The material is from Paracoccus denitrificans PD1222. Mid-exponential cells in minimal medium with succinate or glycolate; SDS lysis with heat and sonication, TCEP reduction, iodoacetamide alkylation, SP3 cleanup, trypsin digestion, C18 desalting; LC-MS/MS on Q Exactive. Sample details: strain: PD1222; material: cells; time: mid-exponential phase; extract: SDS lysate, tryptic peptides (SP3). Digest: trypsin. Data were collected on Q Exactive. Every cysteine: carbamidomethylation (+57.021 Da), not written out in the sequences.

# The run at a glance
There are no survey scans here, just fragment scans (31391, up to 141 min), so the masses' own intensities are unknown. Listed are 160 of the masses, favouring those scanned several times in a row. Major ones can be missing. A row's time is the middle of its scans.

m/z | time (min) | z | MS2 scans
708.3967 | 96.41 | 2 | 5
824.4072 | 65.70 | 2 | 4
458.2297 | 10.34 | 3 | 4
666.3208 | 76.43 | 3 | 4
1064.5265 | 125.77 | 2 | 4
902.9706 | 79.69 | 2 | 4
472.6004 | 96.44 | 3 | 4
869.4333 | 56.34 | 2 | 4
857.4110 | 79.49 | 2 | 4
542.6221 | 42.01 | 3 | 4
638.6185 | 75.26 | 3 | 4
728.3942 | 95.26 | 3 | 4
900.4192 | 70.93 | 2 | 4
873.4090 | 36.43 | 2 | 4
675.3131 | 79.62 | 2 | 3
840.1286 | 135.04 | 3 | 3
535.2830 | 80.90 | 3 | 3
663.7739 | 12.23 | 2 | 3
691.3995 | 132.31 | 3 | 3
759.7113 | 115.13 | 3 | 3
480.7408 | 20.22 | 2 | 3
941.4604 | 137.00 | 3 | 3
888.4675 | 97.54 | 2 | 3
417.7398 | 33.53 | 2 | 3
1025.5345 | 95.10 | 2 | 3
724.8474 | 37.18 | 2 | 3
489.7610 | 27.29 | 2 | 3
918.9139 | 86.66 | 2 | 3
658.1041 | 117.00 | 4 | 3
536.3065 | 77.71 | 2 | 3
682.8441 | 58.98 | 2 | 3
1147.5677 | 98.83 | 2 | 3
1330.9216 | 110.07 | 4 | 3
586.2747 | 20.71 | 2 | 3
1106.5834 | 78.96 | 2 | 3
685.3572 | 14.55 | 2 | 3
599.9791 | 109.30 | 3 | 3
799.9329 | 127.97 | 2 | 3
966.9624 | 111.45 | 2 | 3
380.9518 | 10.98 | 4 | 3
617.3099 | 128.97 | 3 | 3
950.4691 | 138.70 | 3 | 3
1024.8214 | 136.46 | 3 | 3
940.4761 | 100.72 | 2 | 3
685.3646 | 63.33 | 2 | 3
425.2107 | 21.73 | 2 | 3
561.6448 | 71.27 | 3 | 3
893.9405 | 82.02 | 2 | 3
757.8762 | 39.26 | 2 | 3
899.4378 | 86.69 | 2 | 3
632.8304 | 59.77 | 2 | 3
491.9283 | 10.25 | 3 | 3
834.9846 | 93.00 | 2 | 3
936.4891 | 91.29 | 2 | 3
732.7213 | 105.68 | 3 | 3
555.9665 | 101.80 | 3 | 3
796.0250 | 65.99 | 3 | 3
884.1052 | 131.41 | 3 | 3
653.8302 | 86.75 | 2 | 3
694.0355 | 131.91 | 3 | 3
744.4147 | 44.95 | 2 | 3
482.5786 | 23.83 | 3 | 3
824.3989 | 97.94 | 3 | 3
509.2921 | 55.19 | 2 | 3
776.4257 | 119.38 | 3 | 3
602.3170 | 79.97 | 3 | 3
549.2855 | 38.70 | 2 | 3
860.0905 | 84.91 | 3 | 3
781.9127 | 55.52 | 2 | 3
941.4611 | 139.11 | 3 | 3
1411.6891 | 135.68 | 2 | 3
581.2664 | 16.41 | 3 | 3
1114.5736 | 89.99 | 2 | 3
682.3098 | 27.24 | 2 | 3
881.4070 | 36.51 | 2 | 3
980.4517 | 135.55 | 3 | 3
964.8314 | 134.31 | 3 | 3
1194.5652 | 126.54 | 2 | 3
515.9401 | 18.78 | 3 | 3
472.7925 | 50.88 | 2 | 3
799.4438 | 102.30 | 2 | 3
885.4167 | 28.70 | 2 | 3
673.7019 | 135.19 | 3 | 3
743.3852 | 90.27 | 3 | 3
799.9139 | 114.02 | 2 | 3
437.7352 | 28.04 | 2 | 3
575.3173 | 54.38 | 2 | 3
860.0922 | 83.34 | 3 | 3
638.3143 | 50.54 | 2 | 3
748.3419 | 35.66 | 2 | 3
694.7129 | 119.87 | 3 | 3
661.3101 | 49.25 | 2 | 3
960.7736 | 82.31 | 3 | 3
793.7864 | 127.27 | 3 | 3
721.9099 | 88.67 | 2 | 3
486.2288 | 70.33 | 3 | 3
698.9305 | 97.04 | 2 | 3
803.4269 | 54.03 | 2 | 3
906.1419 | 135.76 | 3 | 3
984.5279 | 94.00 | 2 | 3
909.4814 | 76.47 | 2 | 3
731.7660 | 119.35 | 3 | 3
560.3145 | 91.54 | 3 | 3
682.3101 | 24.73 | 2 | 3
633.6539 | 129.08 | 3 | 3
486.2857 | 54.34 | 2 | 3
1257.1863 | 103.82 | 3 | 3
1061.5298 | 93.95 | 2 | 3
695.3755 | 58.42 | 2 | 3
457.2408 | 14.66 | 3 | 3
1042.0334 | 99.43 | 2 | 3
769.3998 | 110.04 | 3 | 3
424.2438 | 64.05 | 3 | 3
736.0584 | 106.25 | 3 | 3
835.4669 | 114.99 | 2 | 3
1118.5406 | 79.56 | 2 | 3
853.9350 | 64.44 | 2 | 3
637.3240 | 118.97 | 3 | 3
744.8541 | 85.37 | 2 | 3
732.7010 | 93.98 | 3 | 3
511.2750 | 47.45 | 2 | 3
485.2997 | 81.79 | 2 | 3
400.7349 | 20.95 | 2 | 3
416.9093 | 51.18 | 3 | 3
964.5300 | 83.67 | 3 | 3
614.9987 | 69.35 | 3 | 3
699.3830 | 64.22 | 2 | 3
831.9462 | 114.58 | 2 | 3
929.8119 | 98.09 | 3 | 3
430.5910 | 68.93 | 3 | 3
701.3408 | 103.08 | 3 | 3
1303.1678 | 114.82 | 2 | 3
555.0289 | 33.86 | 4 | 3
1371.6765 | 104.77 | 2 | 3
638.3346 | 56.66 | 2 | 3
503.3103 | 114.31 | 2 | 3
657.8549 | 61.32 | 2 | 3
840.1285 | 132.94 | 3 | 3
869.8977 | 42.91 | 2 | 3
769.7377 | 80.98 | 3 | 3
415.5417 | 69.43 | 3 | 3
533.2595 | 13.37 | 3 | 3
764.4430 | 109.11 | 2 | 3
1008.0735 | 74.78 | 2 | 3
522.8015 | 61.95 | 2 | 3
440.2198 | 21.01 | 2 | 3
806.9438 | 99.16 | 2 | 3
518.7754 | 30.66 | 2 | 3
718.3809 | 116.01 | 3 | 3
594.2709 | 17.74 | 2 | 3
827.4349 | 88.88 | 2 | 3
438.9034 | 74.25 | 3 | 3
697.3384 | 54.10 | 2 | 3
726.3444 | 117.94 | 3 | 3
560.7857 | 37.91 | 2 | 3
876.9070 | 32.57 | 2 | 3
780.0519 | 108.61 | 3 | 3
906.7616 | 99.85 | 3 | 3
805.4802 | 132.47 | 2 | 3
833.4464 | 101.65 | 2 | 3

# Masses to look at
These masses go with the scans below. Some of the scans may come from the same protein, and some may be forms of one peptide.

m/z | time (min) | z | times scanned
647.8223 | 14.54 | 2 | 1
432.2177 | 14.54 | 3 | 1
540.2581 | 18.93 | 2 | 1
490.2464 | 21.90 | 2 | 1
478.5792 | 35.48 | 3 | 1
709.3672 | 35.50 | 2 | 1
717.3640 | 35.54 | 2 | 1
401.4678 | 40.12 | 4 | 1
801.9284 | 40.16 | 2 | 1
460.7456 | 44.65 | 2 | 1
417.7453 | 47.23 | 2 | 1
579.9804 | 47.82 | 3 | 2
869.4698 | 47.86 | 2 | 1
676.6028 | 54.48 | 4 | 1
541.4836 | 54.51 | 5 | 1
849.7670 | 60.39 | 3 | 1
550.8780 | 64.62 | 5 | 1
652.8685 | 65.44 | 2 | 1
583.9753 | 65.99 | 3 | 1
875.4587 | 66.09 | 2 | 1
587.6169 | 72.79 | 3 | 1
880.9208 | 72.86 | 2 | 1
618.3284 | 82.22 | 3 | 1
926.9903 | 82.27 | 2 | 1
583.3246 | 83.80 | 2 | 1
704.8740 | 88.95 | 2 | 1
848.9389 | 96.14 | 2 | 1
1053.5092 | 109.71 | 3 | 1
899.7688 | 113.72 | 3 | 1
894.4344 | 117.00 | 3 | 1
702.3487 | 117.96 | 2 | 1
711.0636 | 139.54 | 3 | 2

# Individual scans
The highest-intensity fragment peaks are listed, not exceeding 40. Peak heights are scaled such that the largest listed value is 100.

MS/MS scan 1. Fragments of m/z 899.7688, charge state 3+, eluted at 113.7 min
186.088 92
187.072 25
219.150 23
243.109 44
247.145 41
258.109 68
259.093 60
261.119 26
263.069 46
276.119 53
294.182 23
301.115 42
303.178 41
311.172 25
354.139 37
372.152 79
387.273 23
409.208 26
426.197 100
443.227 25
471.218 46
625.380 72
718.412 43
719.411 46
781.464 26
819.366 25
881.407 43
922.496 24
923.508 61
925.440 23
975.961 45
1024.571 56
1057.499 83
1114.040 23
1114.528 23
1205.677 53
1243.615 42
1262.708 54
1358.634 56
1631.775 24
Ranking:
1. ADGQVLYTFASSVDDAEM[Oxidation]GVTHIVR, probability 99%
Protein: Glutamate--tRNA ligase 1 (gltX1, A1B0F1)
Peak identities: {"b(2)": 187.072, "int DGQ": 301.115, "b(4)-18": 354.139, "b(4)": 372.152, "y(3)": 387.273, "a(5)": 443.227, "b(5)": 471.218, "y(5)": 625.380, "y(7)": 781.464, "y(17)^2": 925.440, "y(18)^2": 975.961, "y(19)^2": 1057.499, "y(20)^2": 1114.040, "y(11)": 1243.615, "y(12)": 1358.634, "y(15)": 1631.775}

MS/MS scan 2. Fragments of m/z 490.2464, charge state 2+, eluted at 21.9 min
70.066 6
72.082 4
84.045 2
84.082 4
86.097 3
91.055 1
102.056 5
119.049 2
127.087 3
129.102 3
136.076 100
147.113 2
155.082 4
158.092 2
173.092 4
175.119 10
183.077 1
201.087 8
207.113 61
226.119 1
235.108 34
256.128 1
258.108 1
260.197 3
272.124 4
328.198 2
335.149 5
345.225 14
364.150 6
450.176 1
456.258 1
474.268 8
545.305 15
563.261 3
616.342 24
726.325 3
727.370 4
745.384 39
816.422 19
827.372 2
Ranking:
1. YAEAAEGLR, probability 99%
Protein: Glutamate--tRNA ligase 1 (gltX1, A1B0F1)
Peak identities: {"immonium E-18": 84.045, "immonium L/I": 86.097, "immonium E": 102.056, "immonium Y": 136.076, "y(1)-17": 158.092, "int AE-28": 173.092, "y(1)": 175.119, "int AE-18": 183.077, "int AE": 201.087, "a(2)": 207.113, "b(2)": 235.108, "int AEG": 258.108, "int AEA": 272.124, "y(3)-17": 328.198, "y(3)": 345.225, "b(3)": 364.150, "y(4)-18": 456.258, "y(4)": 474.268, "y(5)": 545.305, "y(6)": 616.342, "y(7)-18": 727.370, "y(7)": 745.384, "y(8)": 816.422}
Likely co-fragmented peptide: GPTYIDCR (2+), giving b(2) 155.082, b(3) 256.128, y(2) 335.149, y(3) 450.176, y(4) 563.261, y(5) 726.325, y(6) 827.372

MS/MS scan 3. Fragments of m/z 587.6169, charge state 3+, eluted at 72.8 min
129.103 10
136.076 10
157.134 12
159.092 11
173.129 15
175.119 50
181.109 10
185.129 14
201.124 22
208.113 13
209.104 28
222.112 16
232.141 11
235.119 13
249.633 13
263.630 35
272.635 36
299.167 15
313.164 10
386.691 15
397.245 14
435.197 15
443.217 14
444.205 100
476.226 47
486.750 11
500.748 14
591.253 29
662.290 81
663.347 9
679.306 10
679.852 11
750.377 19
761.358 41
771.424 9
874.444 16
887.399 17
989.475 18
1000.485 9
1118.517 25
Ranking:
1. HAPHTVEDLVADWDR, probability 99%
Protein: Glycine dehydrogenase (decarboxylating) (gcvP, A1B4J2)
Peak identities: {"immonium W": 159.092, "int TV-28": 173.129, "y(1)": 175.119, "a(2)": 181.109, "int TV": 201.124, "b(2)": 209.104, "b(4)^2": 222.112, "int PH": 235.119, "b(5)-18^2": 263.630, "b(5)^2": 272.635, "b(6)-18^2": 313.164, "b(7)^2": 386.691, "b(8)-18^2": 435.197, "b(4)": 443.217, "b(8)^2": 444.205, "y(3)": 476.226, "b(9)^2": 500.748, "y(4)": 591.253, "y(5)": 662.290, "int PHTVED": 679.306, "y(6)": 761.358, "y(7)": 874.444, "b(8)": 887.399, "y(8)": 989.475, "b(9)": 1000.485, "y(9)": 1118.517}

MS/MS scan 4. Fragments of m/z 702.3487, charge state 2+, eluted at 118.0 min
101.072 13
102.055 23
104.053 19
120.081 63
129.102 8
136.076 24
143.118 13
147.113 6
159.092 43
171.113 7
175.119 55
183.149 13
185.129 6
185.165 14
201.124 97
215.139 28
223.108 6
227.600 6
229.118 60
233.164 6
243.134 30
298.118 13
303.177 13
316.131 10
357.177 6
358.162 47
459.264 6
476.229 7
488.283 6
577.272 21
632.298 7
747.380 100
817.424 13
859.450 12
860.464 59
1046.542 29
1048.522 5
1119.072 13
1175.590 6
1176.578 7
Ranking:
1. DLEWLGLTWDR, probability 99%
Protein: Glutamate--tRNA ligase 1 (gltX1, A1B0F1)
Peak identities: {"immonium E": 102.055, "int LG-28": 143.118, "immonium W": 159.092, "int LG": 171.113, "y(1)": 175.119, "a(2)": 201.124, "int LT": 215.139, "b(2)": 229.118, "int LE": 243.134, "int EW-18": 298.118, "int EW": 316.131, "b(3)": 358.162, "y(3)": 476.229, "y(4)": 577.272, "y(6)": 747.380, "y(7)": 860.464, "y(8)": 1046.542, "y(9)": 1175.590}

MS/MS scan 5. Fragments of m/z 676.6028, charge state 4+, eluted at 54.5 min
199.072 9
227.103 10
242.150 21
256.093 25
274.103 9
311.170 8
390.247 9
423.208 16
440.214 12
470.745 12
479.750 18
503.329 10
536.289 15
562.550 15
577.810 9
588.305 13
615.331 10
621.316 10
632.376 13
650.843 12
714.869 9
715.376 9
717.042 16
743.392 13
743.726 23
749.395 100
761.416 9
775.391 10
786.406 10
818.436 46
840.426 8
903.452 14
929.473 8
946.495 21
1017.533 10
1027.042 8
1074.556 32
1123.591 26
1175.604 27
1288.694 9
Ranking:
1. ALGSEPPAFAHHSLLTGAQGEELSKR, probability 99%
Protein: Glutamate--tRNA ligase 1 (gltX1, A1B0F1)
Peak identities: {"int EP": 227.103, "b(3)": 242.150, "int GSE-18": 256.093, "int GSE": 274.103, "b(4)-18": 311.170, "y(3)": 390.247, "b(5)-18": 440.214, "y(4)": 503.329, "y(11)^2": 588.305, "int PPAFAH": 621.316, "y(5)": 632.376, "y(20)^3": 717.042, "y(21)^3": 749.395, "y(6)": 761.416, "y(7)": 818.436, "y(24)^3": 840.426, "y(8)-17": 929.473, "y(8)": 946.495, "y(9)": 1017.533, "y(10)": 1074.556, "y(21)^2": 1123.591, "y(11)": 1175.604, "y(12)": 1288.694}

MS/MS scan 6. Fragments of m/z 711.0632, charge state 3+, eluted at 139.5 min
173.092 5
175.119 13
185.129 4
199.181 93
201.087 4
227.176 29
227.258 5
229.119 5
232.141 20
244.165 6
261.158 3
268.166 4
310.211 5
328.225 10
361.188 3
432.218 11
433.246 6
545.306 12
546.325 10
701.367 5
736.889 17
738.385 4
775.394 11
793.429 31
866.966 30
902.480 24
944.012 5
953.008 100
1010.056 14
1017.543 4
Ranking:
1. LITAFLAIRDEITEIAEGR, probability 99%
Protein: Glycine dehydrogenase (decarboxylating) (gcvP, A1B4J2)
Peak identities: {"int TA": 173.092, "y(1)": 175.119, "int LA": 185.129, "a(2)": 199.181, "int AE": 201.087, "b(2)": 227.176, "y(2)": 232.141, "int FL": 261.158, "b(3)-18": 310.211, "b(3)": 328.225, "y(3)": 361.188, "y(4)": 432.218, "int ITAF": 433.246, "y(5)": 545.306, "b(5)": 546.325, "y(12)^2": 701.367, "y(13)^2": 736.889, "y(7)": 775.394, "y(14)^2": 793.429, "y(15)^2": 866.966, "y(16)^2": 902.480, "y(17)-18^2": 944.012, "y(17)^2": 953.008}

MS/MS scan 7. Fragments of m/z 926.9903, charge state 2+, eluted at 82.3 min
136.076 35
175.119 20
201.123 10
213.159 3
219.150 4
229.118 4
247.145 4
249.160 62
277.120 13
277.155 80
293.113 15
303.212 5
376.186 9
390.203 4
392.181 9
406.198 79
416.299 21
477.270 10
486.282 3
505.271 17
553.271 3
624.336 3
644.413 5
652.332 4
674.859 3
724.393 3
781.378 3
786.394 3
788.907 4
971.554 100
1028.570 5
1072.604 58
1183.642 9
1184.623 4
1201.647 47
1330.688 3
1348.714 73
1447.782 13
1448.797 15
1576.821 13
Ranking:
1. LYEVFETPTELDLKR, probability 99%
Protein: Glutamate--tRNA ligase 1 (gltX1, A1B0F1)
Peak identities: {"immonium Y": 136.076, "y(1)": 175.119, "int EV-28": 201.123, "int VF-28": 219.150, "int EV": 229.118, "int VF": 247.145, "a(2)": 249.160, "int FE": 277.120, "b(2)": 277.155, "int YE": 293.113, "y(2)": 303.212, "int EVF": 376.186, "int YEV": 392.181, "b(3)": 406.198, "y(3)": 416.299, "y(8)-18^2": 477.270, "y(8)^2": 486.282, "b(4)": 505.271, "a(5)": 624.336, "y(5)": 644.413, "b(5)": 652.332, "y(11)^2": 674.859, "y(12)^2": 724.393, "b(6)": 781.378, "y(13)^2": 788.907, "y(8)": 971.554, "y(9)": 1072.604, "y(10)-18": 1183.642, "y(10)-17": 1184.623, "y(10)": 1201.647, "y(11)-18": 1330.688, "y(11)": 1348.714, "y(12)": 1447.782, "y(12) iso1": 1448.797, "y(13)": 1576.821}

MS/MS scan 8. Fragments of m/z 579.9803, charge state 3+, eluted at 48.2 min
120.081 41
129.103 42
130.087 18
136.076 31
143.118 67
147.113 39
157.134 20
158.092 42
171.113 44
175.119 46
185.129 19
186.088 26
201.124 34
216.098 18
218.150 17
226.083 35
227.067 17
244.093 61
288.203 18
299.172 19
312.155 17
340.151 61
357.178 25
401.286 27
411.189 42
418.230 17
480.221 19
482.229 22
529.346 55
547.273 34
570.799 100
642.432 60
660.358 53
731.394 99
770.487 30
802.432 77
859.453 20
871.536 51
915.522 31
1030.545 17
Ranking:
1. GADHVTNTATQIQIIR, probability 99%
Protein: Glutamate--tRNA ligase 1 (gltX1, A1B0F1)
Peak identities: {"y(1)-17": 158.092, "y(1)": 175.119, "a(3)": 216.098, "b(3)-18": 226.083, "b(3)": 244.093, "y(2)": 288.203, "y(3)": 401.286, "b(5)": 480.221, "y(4)": 529.346, "y(5)": 642.432, "y(6)": 770.487, "y(7)": 871.536}

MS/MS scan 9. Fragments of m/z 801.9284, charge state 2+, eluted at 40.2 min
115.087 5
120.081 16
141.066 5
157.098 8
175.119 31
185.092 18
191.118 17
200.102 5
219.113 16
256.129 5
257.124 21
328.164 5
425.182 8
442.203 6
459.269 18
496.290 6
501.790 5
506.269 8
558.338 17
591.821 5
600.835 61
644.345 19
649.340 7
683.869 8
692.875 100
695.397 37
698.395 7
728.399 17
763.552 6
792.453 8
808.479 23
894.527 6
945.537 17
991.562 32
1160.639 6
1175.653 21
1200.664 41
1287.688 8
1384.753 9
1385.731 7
Ranking:
1. FAPSPTGHIHVGNLR, probability 99%
Protein: Glutamate--tRNA ligase 1 (gltX1, A1B0F1)
Peak identities: {"immonium F": 120.081, "int VG": 157.098, "y(1)": 175.119, "int PS": 185.092, "a(2)": 191.118, "b(2)": 219.113, "int APS": 256.129, "y(4)": 459.269, "y(9)^2": 501.790, "y(5)": 558.338, "y(11)-18^2": 591.821, "y(11)^2": 600.835, "y(12)^2": 644.345, "y(13)-18^2": 683.869, "y(13)^2": 692.875, "y(6)": 695.397, "y(14)^2": 728.399, "y(7)": 808.479, "y(8)": 945.537, "y(11)": 1200.664, "y(12)": 1287.688, "y(13)": 1384.753}

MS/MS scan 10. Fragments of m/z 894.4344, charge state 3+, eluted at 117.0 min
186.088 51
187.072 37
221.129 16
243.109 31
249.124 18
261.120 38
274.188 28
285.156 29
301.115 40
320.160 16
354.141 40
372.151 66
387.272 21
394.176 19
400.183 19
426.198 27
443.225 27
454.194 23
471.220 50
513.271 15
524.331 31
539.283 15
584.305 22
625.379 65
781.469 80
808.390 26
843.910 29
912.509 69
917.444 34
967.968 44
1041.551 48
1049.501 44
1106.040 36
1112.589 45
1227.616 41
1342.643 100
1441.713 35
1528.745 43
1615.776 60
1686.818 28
Compared with scan 1, the neutral mass is about 16.00 Da lighter. Shared peaks include scan 1's b(2), b(4), b(5), y(3), y(5) and y(7). Shifted by that mass, divided by the ion's charge: scan 1's y(11) to 1227.616, y(12) to 1342.643, y(15) to 1615.776, y(17)^2 to 917.444, y(18)^2 to 967.968.
Ranking:
1. ADGQVLYTFASSVDDAEMGVTHIVR, probability 99%
Protein: Glutamate--tRNA ligase 1 (gltX1, A1B0F1)
Peak identities: {"int GQ": 186.088, "b(2)": 187.072, "int TF-28": 221.129, "int TF": 249.124, "y(2)": 274.188, "int GQV": 285.156, "int DGQ": 301.115, "int TFA": 320.160, "b(4)-18": 354.141, "b(4)": 372.151, "y(3)": 387.272, "int DGQV": 400.183, "a(5)": 443.225, "b(5)-17": 454.194, "b(5)": 471.220, "y(4)": 524.331, "b(6)": 584.305, "y(5)": 625.379, "y(7)": 781.469, "y(15)^2": 808.390, "y(16)^2": 843.910, "y(8)": 912.509, "y(17)^2": 917.444, "y(18)^2": 967.968, "y(9)": 1041.551, "y(19)^2": 1049.501, "y(20)^2": 1106.040, "y(10)": 1112.589, "y(11)": 1227.616, "y(12)": 1342.643, "y(13)": 1441.713, "y(14)": 1528.745, "y(15)": 1615.776, "y(16)": 1686.818}

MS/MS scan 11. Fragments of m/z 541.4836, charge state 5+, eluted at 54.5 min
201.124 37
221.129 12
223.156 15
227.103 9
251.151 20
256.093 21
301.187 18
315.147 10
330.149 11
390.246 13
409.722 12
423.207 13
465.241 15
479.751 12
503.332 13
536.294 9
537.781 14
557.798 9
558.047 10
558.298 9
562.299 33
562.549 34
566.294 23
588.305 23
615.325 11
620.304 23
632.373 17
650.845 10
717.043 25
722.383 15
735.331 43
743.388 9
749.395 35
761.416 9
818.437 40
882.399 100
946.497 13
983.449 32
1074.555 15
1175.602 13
The same neutral mass as scan 5, in a different charge state and at about the same time. Shared peaks include that scan's y(6), y(7), y(8), y(10), y(11), y(11)^2, y(20)^3 and y(21)^3.
Ranking:
1. ALGSEPPAFAHHSLLTGAQGEELSKR, probability 90%
Protein: Glutamate--tRNA ligase 1 (gltX1, A1B0F1)
Peak identities: {"y(3)": 390.246, "y(7)^2": 409.722, "y(8)-17^2": 465.241, "y(4)": 503.332, "y(10)^2": 537.781, "y(11)^2": 588.305, "y(5)": 632.373, "y(20)^3": 717.043, "y(21)^3": 749.395, "y(6)": 761.416, "y(7)": 818.437, "y(8)": 946.497, "y(10)": 1074.555, "y(11)": 1175.602}
Likely co-fragmented peptide: VTFDGFDGPK (2+), giving b(2) 201.124, y(3) 301.187, y(6) 620.304, y(7) 735.331, y(8) 882.399, y(9) 983.449

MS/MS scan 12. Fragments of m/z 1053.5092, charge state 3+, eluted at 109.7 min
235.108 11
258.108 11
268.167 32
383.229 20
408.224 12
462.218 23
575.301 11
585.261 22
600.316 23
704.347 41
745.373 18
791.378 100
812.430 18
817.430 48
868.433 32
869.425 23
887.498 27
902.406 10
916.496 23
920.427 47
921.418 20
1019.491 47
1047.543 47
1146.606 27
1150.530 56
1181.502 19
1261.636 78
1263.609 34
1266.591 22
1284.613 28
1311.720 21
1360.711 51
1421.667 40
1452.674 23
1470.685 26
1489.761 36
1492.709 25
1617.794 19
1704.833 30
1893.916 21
Ranking:
1. LIDNGFHAPTMSWPVAGTLMVEPTESETK, probability 90%
Protein: Glycine dehydrogenase (decarboxylating) (gcvP, A1B4J2)
Peak identities: {"int PVA": 268.167, "y(7)": 791.378, "b(8)": 868.433, "b(16)^2": 869.425, "y(8)-18": 902.406, "y(8)": 920.427, "y(9)": 1019.491, "y(10)": 1150.530, "y(11)": 1263.609, "b(12)-18": 1266.591, "b(12)": 1284.613, "b(13)-18": 1452.674, "b(13)": 1470.685, "y(14)": 1492.709}
Likely co-fragmented peptide: IVSTSQEVDVMVLEIDEAK (2+), giving y(4) 462.218, y(5) 575.301, y(6) 704.347, b(7) 745.373, y(7) 817.430, y(8) 916.496, y(9) 1047.543, y(10) 1146.606, y(11) 1261.636, y(12) 1360.711, y(15) 1704.833

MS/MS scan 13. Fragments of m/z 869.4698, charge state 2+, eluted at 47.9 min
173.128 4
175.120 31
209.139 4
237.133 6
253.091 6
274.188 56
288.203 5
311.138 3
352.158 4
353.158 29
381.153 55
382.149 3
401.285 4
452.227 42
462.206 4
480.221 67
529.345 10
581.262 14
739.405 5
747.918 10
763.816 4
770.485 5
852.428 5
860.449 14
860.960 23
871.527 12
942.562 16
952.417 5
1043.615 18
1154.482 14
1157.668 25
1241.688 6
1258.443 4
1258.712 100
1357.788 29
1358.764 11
Same neutral mass as scan 8, at another charge and at about the same time. Recurring here: scan 8's b(5), y(1), y(2), y(3), y(4), y(6) and y(7).
Ranking:
1. GADHVTNTATQIQIIR, probability 99%
Protein: Glutamate--tRNA ligase 1 (gltX1, A1B0F1)
Peak identities: {"y(1)": 175.120, "int HV-28": 209.139, "int HV": 237.133, "int DH": 253.091, "y(2)": 288.203, "a(4)": 353.158, "b(4)": 381.153, "y(3)": 401.285, "a(5)": 452.227, "b(5)-18": 462.206, "b(5)": 480.221, "y(4)": 529.345, "b(6)": 581.262, "y(13)-17^2": 739.405, "y(13)^2": 747.918, "y(6)": 770.485, "precursor-18^2": 860.449, "precursor-17^2": 860.960, "y(7)": 871.527, "y(8)": 942.562, "y(9)": 1043.615, "y(10)": 1157.668, "y(11)-17": 1241.688, "y(11)": 1258.712, "y(12)": 1357.788}

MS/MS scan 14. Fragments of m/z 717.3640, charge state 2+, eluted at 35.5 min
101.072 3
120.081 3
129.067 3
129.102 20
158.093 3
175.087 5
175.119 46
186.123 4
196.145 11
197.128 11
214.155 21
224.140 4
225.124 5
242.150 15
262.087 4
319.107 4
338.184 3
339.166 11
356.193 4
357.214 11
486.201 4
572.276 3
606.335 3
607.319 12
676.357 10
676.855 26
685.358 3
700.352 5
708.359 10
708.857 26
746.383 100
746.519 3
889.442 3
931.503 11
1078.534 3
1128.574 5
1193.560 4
Ranking:
1. QLNM[Oxidation]GKPPVYDR, probability 90%
Protein: Glutamate--tRNA ligase 1 (gltX1, A1B0F1)
Peak identities: {"a(1)": 101.072, "y(1)-17": 158.093, "y(1)": 175.119, "int GK": 186.123, "int PV": 197.128, "a(2)": 214.155, "b(2)-18": 224.140, "b(2)-17": 225.124, "b(2)": 242.150, "int NM[Oxidation]": 262.087, "int NM[Oxidation]G": 319.107, "b(3)-18": 338.184, "b(3)-17": 339.166, "b(3)": 356.193, "b(4)-17": 486.201, "int PPVYD": 572.276, "precursor-18^2": 708.359, "precursor-17^2": 708.857, "y(6)": 746.383, "y(8)": 931.503, "y(9)": 1078.534, "y(10)-64": 1128.574}

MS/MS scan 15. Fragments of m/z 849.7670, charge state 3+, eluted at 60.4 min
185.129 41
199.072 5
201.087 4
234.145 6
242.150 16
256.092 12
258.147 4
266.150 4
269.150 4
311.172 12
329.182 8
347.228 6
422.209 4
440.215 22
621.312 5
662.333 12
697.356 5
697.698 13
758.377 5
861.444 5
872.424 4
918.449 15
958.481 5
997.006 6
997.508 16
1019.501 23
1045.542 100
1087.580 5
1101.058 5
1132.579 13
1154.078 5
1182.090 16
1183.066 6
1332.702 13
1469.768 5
Relative to scan 11, the neutral mass is about 156.10 Da lighter. Shifted by that mass: that scan's y(3) to 234.145 (y(2) here), y(4) to 347.228 (y(3) here), y(7) to 662.333 (y(6) here), y(10) to 918.449 (y(9) here), y(11) to 1019.501 (y(10) here).
Ranking:
1. ALGSEPPAFAHHSLLTGAQGEELSK, probability 99%
Protein: Glutamate--tRNA ligase 1 (gltX1, A1B0F1)
Peak identities: {"b(2)": 185.129, "y(2)": 234.145, "b(3)": 242.150, "int LGS": 258.147, "int PPA": 266.150, "b(4)-18": 311.172, "b(4)": 329.182, "y(3)": 347.228, "y(8)-18^2": 422.209, "b(5)-18": 440.215, "int PPAFAH": 621.312, "y(6)": 662.333, "y(8)": 861.444, "y(9)": 918.449, "y(19)^2": 997.006, "y(10)": 1019.501, "y(20)^2": 1045.542, "y(21)-18^2": 1101.058, "y(11)": 1132.579, "y(23)^2": 1182.090, "y(13)": 1332.702, "y(14)": 1469.768}

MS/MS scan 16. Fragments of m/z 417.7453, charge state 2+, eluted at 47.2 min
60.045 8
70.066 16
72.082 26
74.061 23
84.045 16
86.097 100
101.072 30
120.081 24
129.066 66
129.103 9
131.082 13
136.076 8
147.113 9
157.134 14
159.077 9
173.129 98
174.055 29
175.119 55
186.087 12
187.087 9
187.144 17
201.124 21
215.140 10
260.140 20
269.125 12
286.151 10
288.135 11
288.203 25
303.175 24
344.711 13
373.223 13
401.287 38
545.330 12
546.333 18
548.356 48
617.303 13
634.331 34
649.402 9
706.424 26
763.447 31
Ranking:
1. AGGTFILR, probability 99%
Protein: Glutamate--tRNA ligase 1 (gltX1, A1B0F1)
Peak identities: {"immonium T": 74.061, "immonium L/I": 86.097, "a(2)": 101.072, "immonium F": 120.081, "b(2)": 129.066, "int GT-28": 131.082, "int GT": 159.077, "y(1)": 175.119, "b(3)": 186.087, "b(4)-18": 269.125, "y(2)": 288.203, "y(6)-18^2": 344.711, "y(7)-18^2": 373.223, "y(3)": 401.287, "y(4)": 548.356, "y(5)": 649.402, "y(6)": 706.424, "y(7)": 763.447}

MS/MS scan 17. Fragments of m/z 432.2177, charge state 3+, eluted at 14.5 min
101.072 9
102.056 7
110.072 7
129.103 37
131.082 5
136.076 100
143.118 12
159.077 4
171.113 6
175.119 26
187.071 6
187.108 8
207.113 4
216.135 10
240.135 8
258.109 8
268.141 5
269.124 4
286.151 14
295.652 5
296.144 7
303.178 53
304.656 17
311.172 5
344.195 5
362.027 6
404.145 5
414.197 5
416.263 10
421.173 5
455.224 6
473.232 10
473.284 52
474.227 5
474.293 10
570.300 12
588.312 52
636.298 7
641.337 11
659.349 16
Ranking:
1. SKQEYADGIQR, probability 99%
Protein: Glutamate--tRNA ligase 1 (gltX1, A1B0F1)
Peak identities: {"immonium Q": 101.072, "immonium E": 102.056, "immonium Y": 136.076, "int GI-28": 143.118, "int AD-28": 159.077, "int GI": 171.113, "y(1)": 175.119, "int AD": 187.071, "b(2)": 216.135, "int QE": 258.109, "y(2)-17": 286.151, "y(2)": 303.178, "b(3)": 344.195, "int DGIQ": 414.197, "y(3)": 416.263, "int QEY": 421.173, "b(4)-18": 455.224, "b(4)": 473.232, "y(4)": 473.284, "y(5)-18": 570.300, "y(5)": 588.312, "b(5)": 636.298, "y(6)-18": 641.337, "y(6)": 659.349}

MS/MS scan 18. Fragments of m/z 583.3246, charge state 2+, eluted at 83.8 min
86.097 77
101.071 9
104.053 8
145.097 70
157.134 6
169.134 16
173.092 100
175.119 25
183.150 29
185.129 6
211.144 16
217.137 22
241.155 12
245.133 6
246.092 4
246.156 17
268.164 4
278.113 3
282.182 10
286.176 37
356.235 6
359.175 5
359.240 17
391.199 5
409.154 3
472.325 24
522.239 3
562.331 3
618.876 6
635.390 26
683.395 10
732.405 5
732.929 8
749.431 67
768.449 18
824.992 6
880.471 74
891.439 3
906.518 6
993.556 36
Ranking:
1. TALMNYLIAR, probability 99%
Protein: Glutamate--tRNA ligase 1 (gltX1, A1B0F1)
Peak identities: {"immonium L/I": 86.097, "immonium M": 104.053, "a(2)": 145.097, "int AL-28": 157.134, "b(2)": 173.092, "y(1)": 175.119, "int AL": 185.129, "int LM-28": 217.137, "int LM": 245.133, "int MN": 246.092, "y(2)": 246.156, "b(3)-18": 268.164, "int NY": 278.113, "b(3)": 286.176, "int LMN": 359.175, "y(3)": 359.240, "int NYL": 391.199, "int MNY": 409.154, "y(4)": 472.325, "int LMNY": 522.239, "y(5)": 635.390, "y(6)-17": 732.405, "y(6)": 749.431, "y(7)": 880.471, "y(8)": 993.556}

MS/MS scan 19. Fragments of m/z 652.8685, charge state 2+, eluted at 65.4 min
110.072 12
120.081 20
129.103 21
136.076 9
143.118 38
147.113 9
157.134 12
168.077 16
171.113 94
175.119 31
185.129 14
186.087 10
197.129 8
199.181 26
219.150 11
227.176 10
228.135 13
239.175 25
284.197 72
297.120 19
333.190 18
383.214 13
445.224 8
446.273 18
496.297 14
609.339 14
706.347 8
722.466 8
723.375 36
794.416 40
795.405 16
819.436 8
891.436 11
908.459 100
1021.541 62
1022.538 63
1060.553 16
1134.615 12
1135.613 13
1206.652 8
Ranking:
1. VAILNANYIASR, probability 99%
Protein: Glycine dehydrogenase (decarboxylating) (gcvP, A1B4J2)
Peak identities: {"immonium Y": 136.076, "a(2)": 143.118, "int AI-28": 157.134, "b(2)": 171.113, "y(1)": 175.119, "int AI": 185.129, "int NA": 186.087, "int IL-28": 199.181, "int IL": 227.176, "int LN": 228.135, "b(3)": 284.197, "y(3)": 333.190, "y(4)": 446.273, "y(5)": 609.339, "y(6)-17": 706.347, "y(6)": 723.375, "y(7)": 794.416, "y(8)-17": 891.436, "y(8)": 908.459, "y(9)": 1021.541, "y(9) iso1": 1022.538}

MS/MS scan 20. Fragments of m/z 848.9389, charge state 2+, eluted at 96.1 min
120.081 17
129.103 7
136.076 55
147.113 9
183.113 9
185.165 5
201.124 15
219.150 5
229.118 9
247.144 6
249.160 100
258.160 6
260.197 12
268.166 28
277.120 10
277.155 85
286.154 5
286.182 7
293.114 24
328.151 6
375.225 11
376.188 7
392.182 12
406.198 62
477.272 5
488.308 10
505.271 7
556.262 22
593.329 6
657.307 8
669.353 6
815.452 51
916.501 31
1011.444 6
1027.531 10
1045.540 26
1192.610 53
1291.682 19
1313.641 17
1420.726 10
Against scan 7, this peptide measures about 156.10 Da lighter. The peaks in common include that scan's b(2), b(3) and b(4). Shifted by that mass: that scan's y(2) to 147.113 (y(1) here), y(3) to 260.197 (y(2) here), y(5) to 488.308 (y(4) here), y(8) to 815.452 (y(7) here), y(9) to 916.501 (y(8) here).
Ranking:
1. LYEVFETPTELDLK, probability 99%
Protein: Glutamate--tRNA ligase 1 (gltX1, A1B0F1)
Peak identities: {"immonium F": 120.081, "y(1)-18": 129.103, "immonium Y": 136.076, "y(1)": 147.113, "int EV-28": 201.124, "int VF-28": 219.150, "int EV": 229.118, "int VF": 247.144, "a(2)": 249.160, "y(2)": 260.197, "int FE": 277.120, "b(2)": 277.155, "int YE": 293.114, "int ETP": 328.151, "y(3)": 375.225, "int EVF": 376.188, "int YEV": 392.182, "b(3)": 406.198, "a(4)": 477.272, "y(4)": 488.308, "b(4)": 505.271, "int PTELD": 556.262, "y(7)": 815.452, "y(8)": 916.501, "y(9)-18": 1027.531, "y(9)": 1045.540, "y(10)": 1192.610, "y(11)": 1291.682, "y(12)": 1420.726}

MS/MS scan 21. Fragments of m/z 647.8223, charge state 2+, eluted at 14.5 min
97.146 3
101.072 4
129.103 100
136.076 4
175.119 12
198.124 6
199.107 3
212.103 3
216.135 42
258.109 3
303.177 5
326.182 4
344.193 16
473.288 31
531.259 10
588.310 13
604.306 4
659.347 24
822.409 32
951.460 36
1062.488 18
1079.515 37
Same neutral mass as scan 17, in a different charge state and at about the same time. Shared peaks include scan 17's b(2), b(3), y(1), y(2), y(4), y(5) and y(6).
Ranking:
1. SKQEYADGIQR, probability 99%
Protein: Glutamate--tRNA ligase 1 (gltX1, A1B0F1)
Peak identities: {"immonium Q": 101.072, "immonium Y": 136.076, "y(1)": 175.119, "b(2)-18": 198.124, "b(2)-17": 199.107, "b(2)": 216.135, "int QE": 258.109, "y(2)": 303.177, "b(3)-18": 326.182, "b(3)": 344.193, "y(4)": 473.288, "y(9)-18^2": 531.259, "y(5)": 588.310, "y(10)^2": 604.306, "y(6)": 659.347, "y(7)": 822.409, "y(8)": 951.460, "y(9)-17": 1062.488, "y(9)": 1079.515}

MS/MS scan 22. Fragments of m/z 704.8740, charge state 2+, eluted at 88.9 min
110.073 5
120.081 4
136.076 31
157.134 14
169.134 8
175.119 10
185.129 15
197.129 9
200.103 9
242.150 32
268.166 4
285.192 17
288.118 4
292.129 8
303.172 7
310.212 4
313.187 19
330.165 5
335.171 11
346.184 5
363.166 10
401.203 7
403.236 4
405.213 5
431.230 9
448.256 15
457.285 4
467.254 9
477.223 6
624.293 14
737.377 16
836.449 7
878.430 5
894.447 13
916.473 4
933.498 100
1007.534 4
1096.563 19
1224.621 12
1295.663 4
Ranking:
1. LAGAYPVLFMGNR, probability 99%
Protein: Glycine dehydrogenase (decarboxylating) (gcvP, A1B4J2)
Peak identities: {"immonium F": 120.081, "immonium Y": 136.076, "a(2)": 157.134, "int PV-28": 169.134, "y(1)": 175.119, "b(2)": 185.129, "int PV": 197.129, "int AGA": 200.103, "b(3)": 242.150, "a(4)": 285.192, "int GAY": 292.129, "int PVL": 310.212, "b(4)": 313.187, "y(3)": 346.184, "int AGAY": 363.166, "int AYPV": 431.230, "int PVLF": 457.285, "y(8)^2": 467.254, "y(4)": 477.223, "y(5)": 624.293, "y(6)": 737.377, "y(7)": 836.449, "y(8)-17": 916.473, "y(8)": 933.498, "y(9)": 1096.563, "y(11)": 1224.621, "y(12)": 1295.663}

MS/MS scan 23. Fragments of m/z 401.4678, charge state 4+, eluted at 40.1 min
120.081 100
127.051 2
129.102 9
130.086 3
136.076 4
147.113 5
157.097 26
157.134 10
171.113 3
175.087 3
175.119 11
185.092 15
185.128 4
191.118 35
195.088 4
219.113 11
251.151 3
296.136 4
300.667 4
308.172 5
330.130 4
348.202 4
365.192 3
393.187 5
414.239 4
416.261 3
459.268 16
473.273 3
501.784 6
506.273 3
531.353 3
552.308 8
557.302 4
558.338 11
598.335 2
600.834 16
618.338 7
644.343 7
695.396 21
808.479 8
The same neutral mass as scan 9, in a different charge state and at about the same time. Shared peaks include that scan's b(2), y(1), y(4), y(5), y(6), y(7), y(9)^2 and y(11)^2.
Ranking:
1. FAPSPTGHIHVGNLR, probability 99%
Protein: Glutamate--tRNA ligase 1 (gltX1, A1B0F1)
Peak identities: {"immonium F": 120.081, "int VG-28": 129.102, "int VG": 157.097, "y(1)": 175.119, "int PS": 185.092, "a(2)": 191.118, "int GH": 195.088, "b(2)": 219.113, "int HI": 251.151, "int TGH": 296.136, "int GHI": 308.172, "y(6)^2": 348.202, "int PTGH": 393.187, "y(4)": 459.268, "y(8)^2": 473.273, "y(9)^2": 501.784, "int PTGHI": 506.273, "y(10)^2": 552.308, "y(5)": 558.338, "y(11)^2": 600.834, "y(6)": 695.396, "y(7)": 808.479}

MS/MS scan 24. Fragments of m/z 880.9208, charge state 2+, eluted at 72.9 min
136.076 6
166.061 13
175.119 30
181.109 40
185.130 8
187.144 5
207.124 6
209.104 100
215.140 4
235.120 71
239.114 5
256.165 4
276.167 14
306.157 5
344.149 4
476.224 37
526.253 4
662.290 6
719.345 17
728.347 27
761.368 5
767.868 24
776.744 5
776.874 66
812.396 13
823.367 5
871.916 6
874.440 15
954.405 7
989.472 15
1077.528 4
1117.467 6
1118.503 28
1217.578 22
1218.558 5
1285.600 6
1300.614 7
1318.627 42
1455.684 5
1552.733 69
The same neutral mass as scan 3, at another charge and at about the same time. The peaks in common include that scan's b(2), y(1), y(3), y(5), y(6), y(7), y(8) and y(9).
Ranking:
1. HAPHTVEDLVADWDR, probability 99%
Protein: Glycine dehydrogenase (decarboxylating) (gcvP, A1B4J2)
Peak identities: {"y(1)": 175.119, "a(2)": 181.109, "int PH-28": 207.124, "b(2)": 209.104, "int PH": 235.120, "int HT": 239.114, "b(3)": 306.157, "y(3)": 476.224, "b(5)-18": 526.253, "y(5)": 662.290, "y(12)-18^2": 719.345, "y(12)^2": 728.347, "y(6)": 761.368, "y(13)-18^2": 767.868, "y(13)^2": 776.874, "y(14)^2": 812.396, "precursor-18^2": 871.916, "y(7)": 874.440, "y(8)": 989.472, "y(9)": 1118.503, "y(10)": 1217.578, "b(12)": 1285.600, "y(11)-18": 1300.614, "y(11)": 1318.627, "y(12)": 1455.684, "y(13)": 1552.733}

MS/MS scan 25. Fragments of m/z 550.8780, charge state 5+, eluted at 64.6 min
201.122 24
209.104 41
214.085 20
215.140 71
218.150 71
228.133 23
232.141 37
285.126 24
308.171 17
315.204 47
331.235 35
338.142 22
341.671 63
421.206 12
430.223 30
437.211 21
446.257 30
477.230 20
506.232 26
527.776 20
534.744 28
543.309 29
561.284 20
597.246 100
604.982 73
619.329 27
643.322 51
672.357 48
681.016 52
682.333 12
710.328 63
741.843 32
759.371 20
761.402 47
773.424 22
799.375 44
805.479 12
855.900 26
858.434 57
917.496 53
Ranking:
1. VAHECILDTRPFQEHGVTVDDIAK, probability 99%
Protein: Glycine dehydrogenase (decarboxylating) (gcvP, A1B4J2)
Peak identities: {"y(2)-17": 201.122, "int AH": 209.104, "y(2)": 218.150, "b(3)": 308.171, "y(3)": 331.235, "b(4)": 437.211, "y(4)": 446.257, "y(10)^2": 527.776, "y(5)": 561.284, "b(5)": 597.246, "y(16)^3": 604.982, "y(17)^3": 643.322, "y(18)^3": 681.016, "a(6)": 682.333, "b(6)": 710.328, "y(7)": 761.402, "y(9)": 917.496}
Likely co-fragmented peptide: EIWEIDPAK (2+), giving y(3) 315.204, y(5) 543.309, y(6) 672.357, y(7) 858.434

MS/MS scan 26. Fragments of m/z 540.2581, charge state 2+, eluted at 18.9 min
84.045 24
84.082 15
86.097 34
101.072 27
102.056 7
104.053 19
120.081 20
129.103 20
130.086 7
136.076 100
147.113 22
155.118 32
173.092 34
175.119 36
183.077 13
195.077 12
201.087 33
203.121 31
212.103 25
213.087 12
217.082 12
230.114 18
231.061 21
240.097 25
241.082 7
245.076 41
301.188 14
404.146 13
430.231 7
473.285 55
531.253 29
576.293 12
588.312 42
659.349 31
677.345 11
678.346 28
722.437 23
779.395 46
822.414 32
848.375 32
Against scan 21, the neutral mass is about 215.13 Da lighter. Shared peaks include scan 21's y(1), y(4), y(5), y(6) and y(7).
Ranking:
1. QEYADGIQR, probability 99%
Protein: Glutamate--tRNA ligase 1 (gltX1, A1B0F1)
Peak identities: {"immonium E-18": 84.045, "immonium L/I": 86.097, "a(1)": 101.072, "immonium E": 102.056, "immonium Y": 136.076, "y(1)": 175.119, "a(2)": 230.114, "b(2)-18": 240.097, "b(2)-17": 241.082, "b(3)-17": 404.146, "y(4)": 473.285, "precursor-18^2": 531.253, "y(5)": 588.312, "y(6)": 659.349, "y(7)": 822.414}

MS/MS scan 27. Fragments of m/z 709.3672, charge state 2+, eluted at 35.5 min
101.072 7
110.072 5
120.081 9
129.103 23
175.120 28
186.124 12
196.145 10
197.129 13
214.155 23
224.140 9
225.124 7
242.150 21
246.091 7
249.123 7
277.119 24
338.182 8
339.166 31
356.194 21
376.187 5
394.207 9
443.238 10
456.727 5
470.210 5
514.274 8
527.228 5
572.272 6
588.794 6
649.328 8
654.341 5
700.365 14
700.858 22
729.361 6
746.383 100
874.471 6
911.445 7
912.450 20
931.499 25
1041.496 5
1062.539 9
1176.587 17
Relative to scan 14, the neutral mass is about 15.99 Da lighter. The peaks in common include scan 14's b(2), b(3), y(1), y(6) and y(8). Moved by the same mass: that scan's y(9) to 1062.539.
Ranking:
1. QLNMGKPPVYDR, probability 99%
Protein: Glutamate--tRNA ligase 1 (gltX1, A1B0F1)
Peak identities: {"a(1)": 101.072, "y(1)": 175.120, "int GK": 186.124, "int PV": 197.129, "a(2)": 214.155, "b(2)-18": 224.140, "b(2)-17": 225.124, "b(2)": 242.150, "int NM": 246.091, "b(3)-18": 338.182, "b(3)-17": 339.166, "b(3)": 356.194, "b(4)-17": 470.210, "b(5)-17": 527.228, "int PPVYD": 572.272, "y(10)^2": 588.794, "y(5)": 649.328, "b(6)-18": 654.341, "precursor-18^2": 700.365, "precursor-17^2": 700.858, "y(6)-17": 729.361, "y(6)": 746.383, "y(7)": 874.471, "y(8)": 931.499, "y(9)": 1062.539, "y(10)": 1176.587}
Likely co-fragmented peptide: FEVEPYHAPNGR (2+), giving b(2) 277.119, b(3) 376.187, y(4) 443.238, y(5) 514.274, y(8) 911.445

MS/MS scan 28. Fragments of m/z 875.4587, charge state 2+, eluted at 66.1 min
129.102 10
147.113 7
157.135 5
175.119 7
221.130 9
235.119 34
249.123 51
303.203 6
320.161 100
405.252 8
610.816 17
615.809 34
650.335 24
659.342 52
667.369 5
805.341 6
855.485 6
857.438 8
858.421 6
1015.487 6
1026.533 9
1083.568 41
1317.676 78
Ranking:
1. TFAIPHGGGGPGMGPIGVK, probability 99%
Protein: Glycine dehydrogenase (decarboxylating) (gcvP, A1B4J2)
Peak identities: {"y(1)-18": 129.102, "y(1)": 147.113, "a(2)": 221.130, "int PH": 235.119, "b(2)": 249.123, "y(3)": 303.203, "b(3)": 320.161, "y(14)^2": 610.816, "y(15)^2": 659.342, "y(9)": 855.485, "y(12)": 1026.533, "y(13)": 1083.568, "y(15)": 1317.676}

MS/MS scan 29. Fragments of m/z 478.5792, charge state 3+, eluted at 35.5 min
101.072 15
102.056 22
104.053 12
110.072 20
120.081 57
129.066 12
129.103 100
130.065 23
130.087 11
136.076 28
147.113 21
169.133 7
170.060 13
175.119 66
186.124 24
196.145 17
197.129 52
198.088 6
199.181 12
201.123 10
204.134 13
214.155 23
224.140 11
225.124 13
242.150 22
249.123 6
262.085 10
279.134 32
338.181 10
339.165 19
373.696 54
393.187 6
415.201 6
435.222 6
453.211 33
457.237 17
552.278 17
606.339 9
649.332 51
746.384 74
The same neutral mass as scan 14, in a different charge state and at about the same time. The peaks in common include that scan's b(2), y(1) and y(6).
Ranking:
1. QLNM[Oxidation]GKPPVYDR, probability 99%
Protein: Glutamate--tRNA ligase 1 (gltX1, A1B0F1)
Peak identities: {"a(1)": 101.072, "immonium M": 104.053, "immonium Y": 136.076, "int PV-28": 169.133, "y(1)": 175.119, "int GK": 186.124, "int PV": 197.129, "a(2)": 214.155, "b(2)-18": 224.140, "b(2)-17": 225.124, "b(2)": 242.150, "int NM[Oxidation]": 262.085, "b(3)-18": 338.181, "b(3)-17": 339.165, "y(6)^2": 373.696, "y(3)": 453.211, "y(4)": 552.278, "y(5)": 649.332, "y(6)": 746.384}

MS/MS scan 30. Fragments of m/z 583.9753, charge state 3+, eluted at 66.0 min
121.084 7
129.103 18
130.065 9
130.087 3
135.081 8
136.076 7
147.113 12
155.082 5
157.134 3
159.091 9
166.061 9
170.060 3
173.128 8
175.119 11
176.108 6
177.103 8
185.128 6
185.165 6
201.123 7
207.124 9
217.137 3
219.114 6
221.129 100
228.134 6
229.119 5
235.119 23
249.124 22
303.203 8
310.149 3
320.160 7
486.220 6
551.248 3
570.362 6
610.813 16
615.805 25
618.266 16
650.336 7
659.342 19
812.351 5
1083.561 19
The same neutral mass as scan 28, in a different charge state and at about the same time. Recurring here: that scan's b(2), b(3), y(1), y(3), y(13), y(14)^2 and y(15)^2.
Ranking:
1. TFAIPHGGGGPGMGPIGVK, probability 90%
Protein: Glycine dehydrogenase (decarboxylating) (gcvP, A1B4J2)
Peak identities: {"y(1)-18": 129.103, "y(1)-17": 130.087, "y(1)": 147.113, "int GP": 155.082, "int AI-28": 157.134, "int AI": 185.128, "int PH-28": 207.124, "int FA": 219.114, "a(2)": 221.129, "int PH": 235.119, "b(2)": 249.124, "y(3)": 303.203, "b(3)": 320.160, "y(6)": 570.362, "y(14)^2": 610.813, "y(15)^2": 659.342, "y(13)": 1083.561}

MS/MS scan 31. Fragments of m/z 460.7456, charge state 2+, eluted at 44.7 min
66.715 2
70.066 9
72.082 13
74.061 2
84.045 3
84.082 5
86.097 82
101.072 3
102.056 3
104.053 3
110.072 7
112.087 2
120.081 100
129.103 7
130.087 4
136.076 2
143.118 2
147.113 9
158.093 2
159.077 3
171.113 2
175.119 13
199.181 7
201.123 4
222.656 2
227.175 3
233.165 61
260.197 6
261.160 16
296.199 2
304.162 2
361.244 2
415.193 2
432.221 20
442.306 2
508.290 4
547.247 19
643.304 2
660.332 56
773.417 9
Ranking:
1. FLLDQER, probability 99%
Protein: Glutamate--tRNA ligase 1 (gltX1, A1B0F1)
Peak identities: {"immonium E-18": 84.045, "immonium L/I": 86.097, "immonium Q": 101.072, "immonium E": 102.056, "immonium R-17": 112.087, "immonium F": 120.081, "y(1)-17": 158.093, "y(1)": 175.119, "int LL-28": 199.181, "int LL": 227.175, "a(2)": 233.165, "b(2)": 261.160, "y(2)": 304.162, "y(3)-17": 415.193, "y(3)": 432.221, "y(4)": 547.247, "y(5)-17": 643.304, "y(5)": 660.332, "y(6)": 773.417}

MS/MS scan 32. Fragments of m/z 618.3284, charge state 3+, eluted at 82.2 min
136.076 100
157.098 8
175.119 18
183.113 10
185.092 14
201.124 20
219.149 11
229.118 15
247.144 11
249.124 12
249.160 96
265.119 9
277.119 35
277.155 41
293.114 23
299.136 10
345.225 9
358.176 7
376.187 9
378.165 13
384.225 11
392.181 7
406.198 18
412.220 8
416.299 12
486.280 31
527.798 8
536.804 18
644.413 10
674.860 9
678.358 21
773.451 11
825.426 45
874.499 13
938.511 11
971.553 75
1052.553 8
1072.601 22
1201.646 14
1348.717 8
The same neutral mass as scan 7, in a different charge state and at about the same time. Recurring here: that scan's y(3), y(5), y(8), y(8)^2, y(9), y(10), y(11) and y(11)^2.
Ranking:
1. LYEVFETPTELDLKR, probability 99%
Protein: Glutamate--tRNA ligase 1 (gltX1, A1B0F1)
Peak identities: {"immonium Y": 136.076, "y(1)": 175.119, "int EV-28": 201.124, "int VF-28": 219.149, "int EV": 229.118, "int VF": 247.144, "int FE-28": 249.124, "a(2)": 249.160, "int YE-28": 265.119, "int FE": 277.119, "b(2)": 277.155, "int YE": 293.114, "int EVF-18": 358.176, "int EVF": 376.187, "int FET": 378.165, "int YEV": 392.181, "b(3)": 406.198, "y(3)": 416.299, "y(8)^2": 486.280, "y(9)-18^2": 527.798, "y(9)^2": 536.804, "y(5)": 644.413, "y(11)^2": 674.860, "y(6)": 773.451, "y(7)": 874.499, "y(8)": 971.553, "y(9)": 1072.601, "y(10)": 1201.646, "y(11)": 1348.717}

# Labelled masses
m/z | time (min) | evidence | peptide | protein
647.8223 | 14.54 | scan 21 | SKQEYADGIQR | gltX1
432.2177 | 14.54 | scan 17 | SKQEYADGIQR | gltX1
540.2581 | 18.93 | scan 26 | QEYADGIQR | gltX1
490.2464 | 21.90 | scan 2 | YAEAAEGLR | gltX1
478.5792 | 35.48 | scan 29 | QLNM[Oxidation]GKPPVYDR | gltX1
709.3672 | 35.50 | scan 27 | QLNMGKPPVYDR | gltX1
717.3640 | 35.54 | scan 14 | QLNM[Oxidation]GKPPVYDR | gltX1
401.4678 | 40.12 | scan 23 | FAPSPTGHIHVGNLR | gltX1
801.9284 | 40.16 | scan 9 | FAPSPTGHIHVGNLR | gltX1
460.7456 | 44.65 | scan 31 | FLLDQER | gltX1
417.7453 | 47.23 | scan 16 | AGGTFILR | gltX1
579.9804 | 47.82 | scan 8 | GADHVTNTATQIQIIR | gltX1
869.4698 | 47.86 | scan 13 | GADHVTNTATQIQIIR | gltX1
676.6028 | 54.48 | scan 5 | ALGSEPPAFAHHSLLTGAQGEELSKR | gltX1
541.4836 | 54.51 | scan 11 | ALGSEPPAFAHHSLLTGAQGEELSKR | gltX1
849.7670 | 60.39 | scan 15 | ALGSEPPAFAHHSLLTGAQGEELSK | gltX1
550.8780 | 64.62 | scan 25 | VAHECILDTRPFQEHGVTVDDIAK | gcvP
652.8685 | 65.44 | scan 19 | VAILNANYIASR | gcvP
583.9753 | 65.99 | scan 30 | TFAIPHGGGGPGMGPIGVK | gcvP
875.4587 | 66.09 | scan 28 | TFAIPHGGGGPGMGPIGVK | gcvP
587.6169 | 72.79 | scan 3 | HAPHTVEDLVADWDR | gcvP
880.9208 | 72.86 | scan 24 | HAPHTVEDLVADWDR | gcvP
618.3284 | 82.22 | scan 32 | LYEVFETPTELDLKR | gltX1
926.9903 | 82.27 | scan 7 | LYEVFETPTELDLKR | gltX1
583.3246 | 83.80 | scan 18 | TALMNYLIAR | gltX1
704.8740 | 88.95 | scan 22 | LAGAYPVLFMGNR | gcvP
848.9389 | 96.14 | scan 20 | LYEVFETPTELDLK | gltX1
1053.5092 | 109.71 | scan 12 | LIDNGFHAPTMSWPVAGTLMVEPTESETK | gcvP
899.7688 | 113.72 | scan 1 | ADGQVLYTFASSVDDAEM[Oxidation]GVTHIVR | gltX1
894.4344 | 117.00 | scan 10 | ADGQVLYTFASSVDDAEMGVTHIVR | gltX1
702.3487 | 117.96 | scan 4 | DLEWLGLTWDR | gltX1
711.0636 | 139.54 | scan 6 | LITAFLAIRDEITEIAEGR | gcvP

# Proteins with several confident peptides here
- Scans 1, 2, 4, 5, 7, 8, 9, 10, 11, 13, 14, 15, 16, 17, 18, 20, 21, 23, 26, 27, 29, 31 and 32: 15 peptides of Glutamate--tRNA ligase 1 (gltX1, A1B0F1). These scans cover residues 6-30, 32-39, 48-69, 80-88, 93-107, 110-121, 145-151 and 177-243 of its 441 residues.
- Scans 3, 6, 12, 19, 22, 24, 25, 28 and 30: 7 peptides of Glycine dehydrogenase (decarboxylating) (gcvP, A1B4J2). These scans cover residues 696-714, 764-788, 791-814, 816-844, 850-868 and 878-892 of its 942 residues.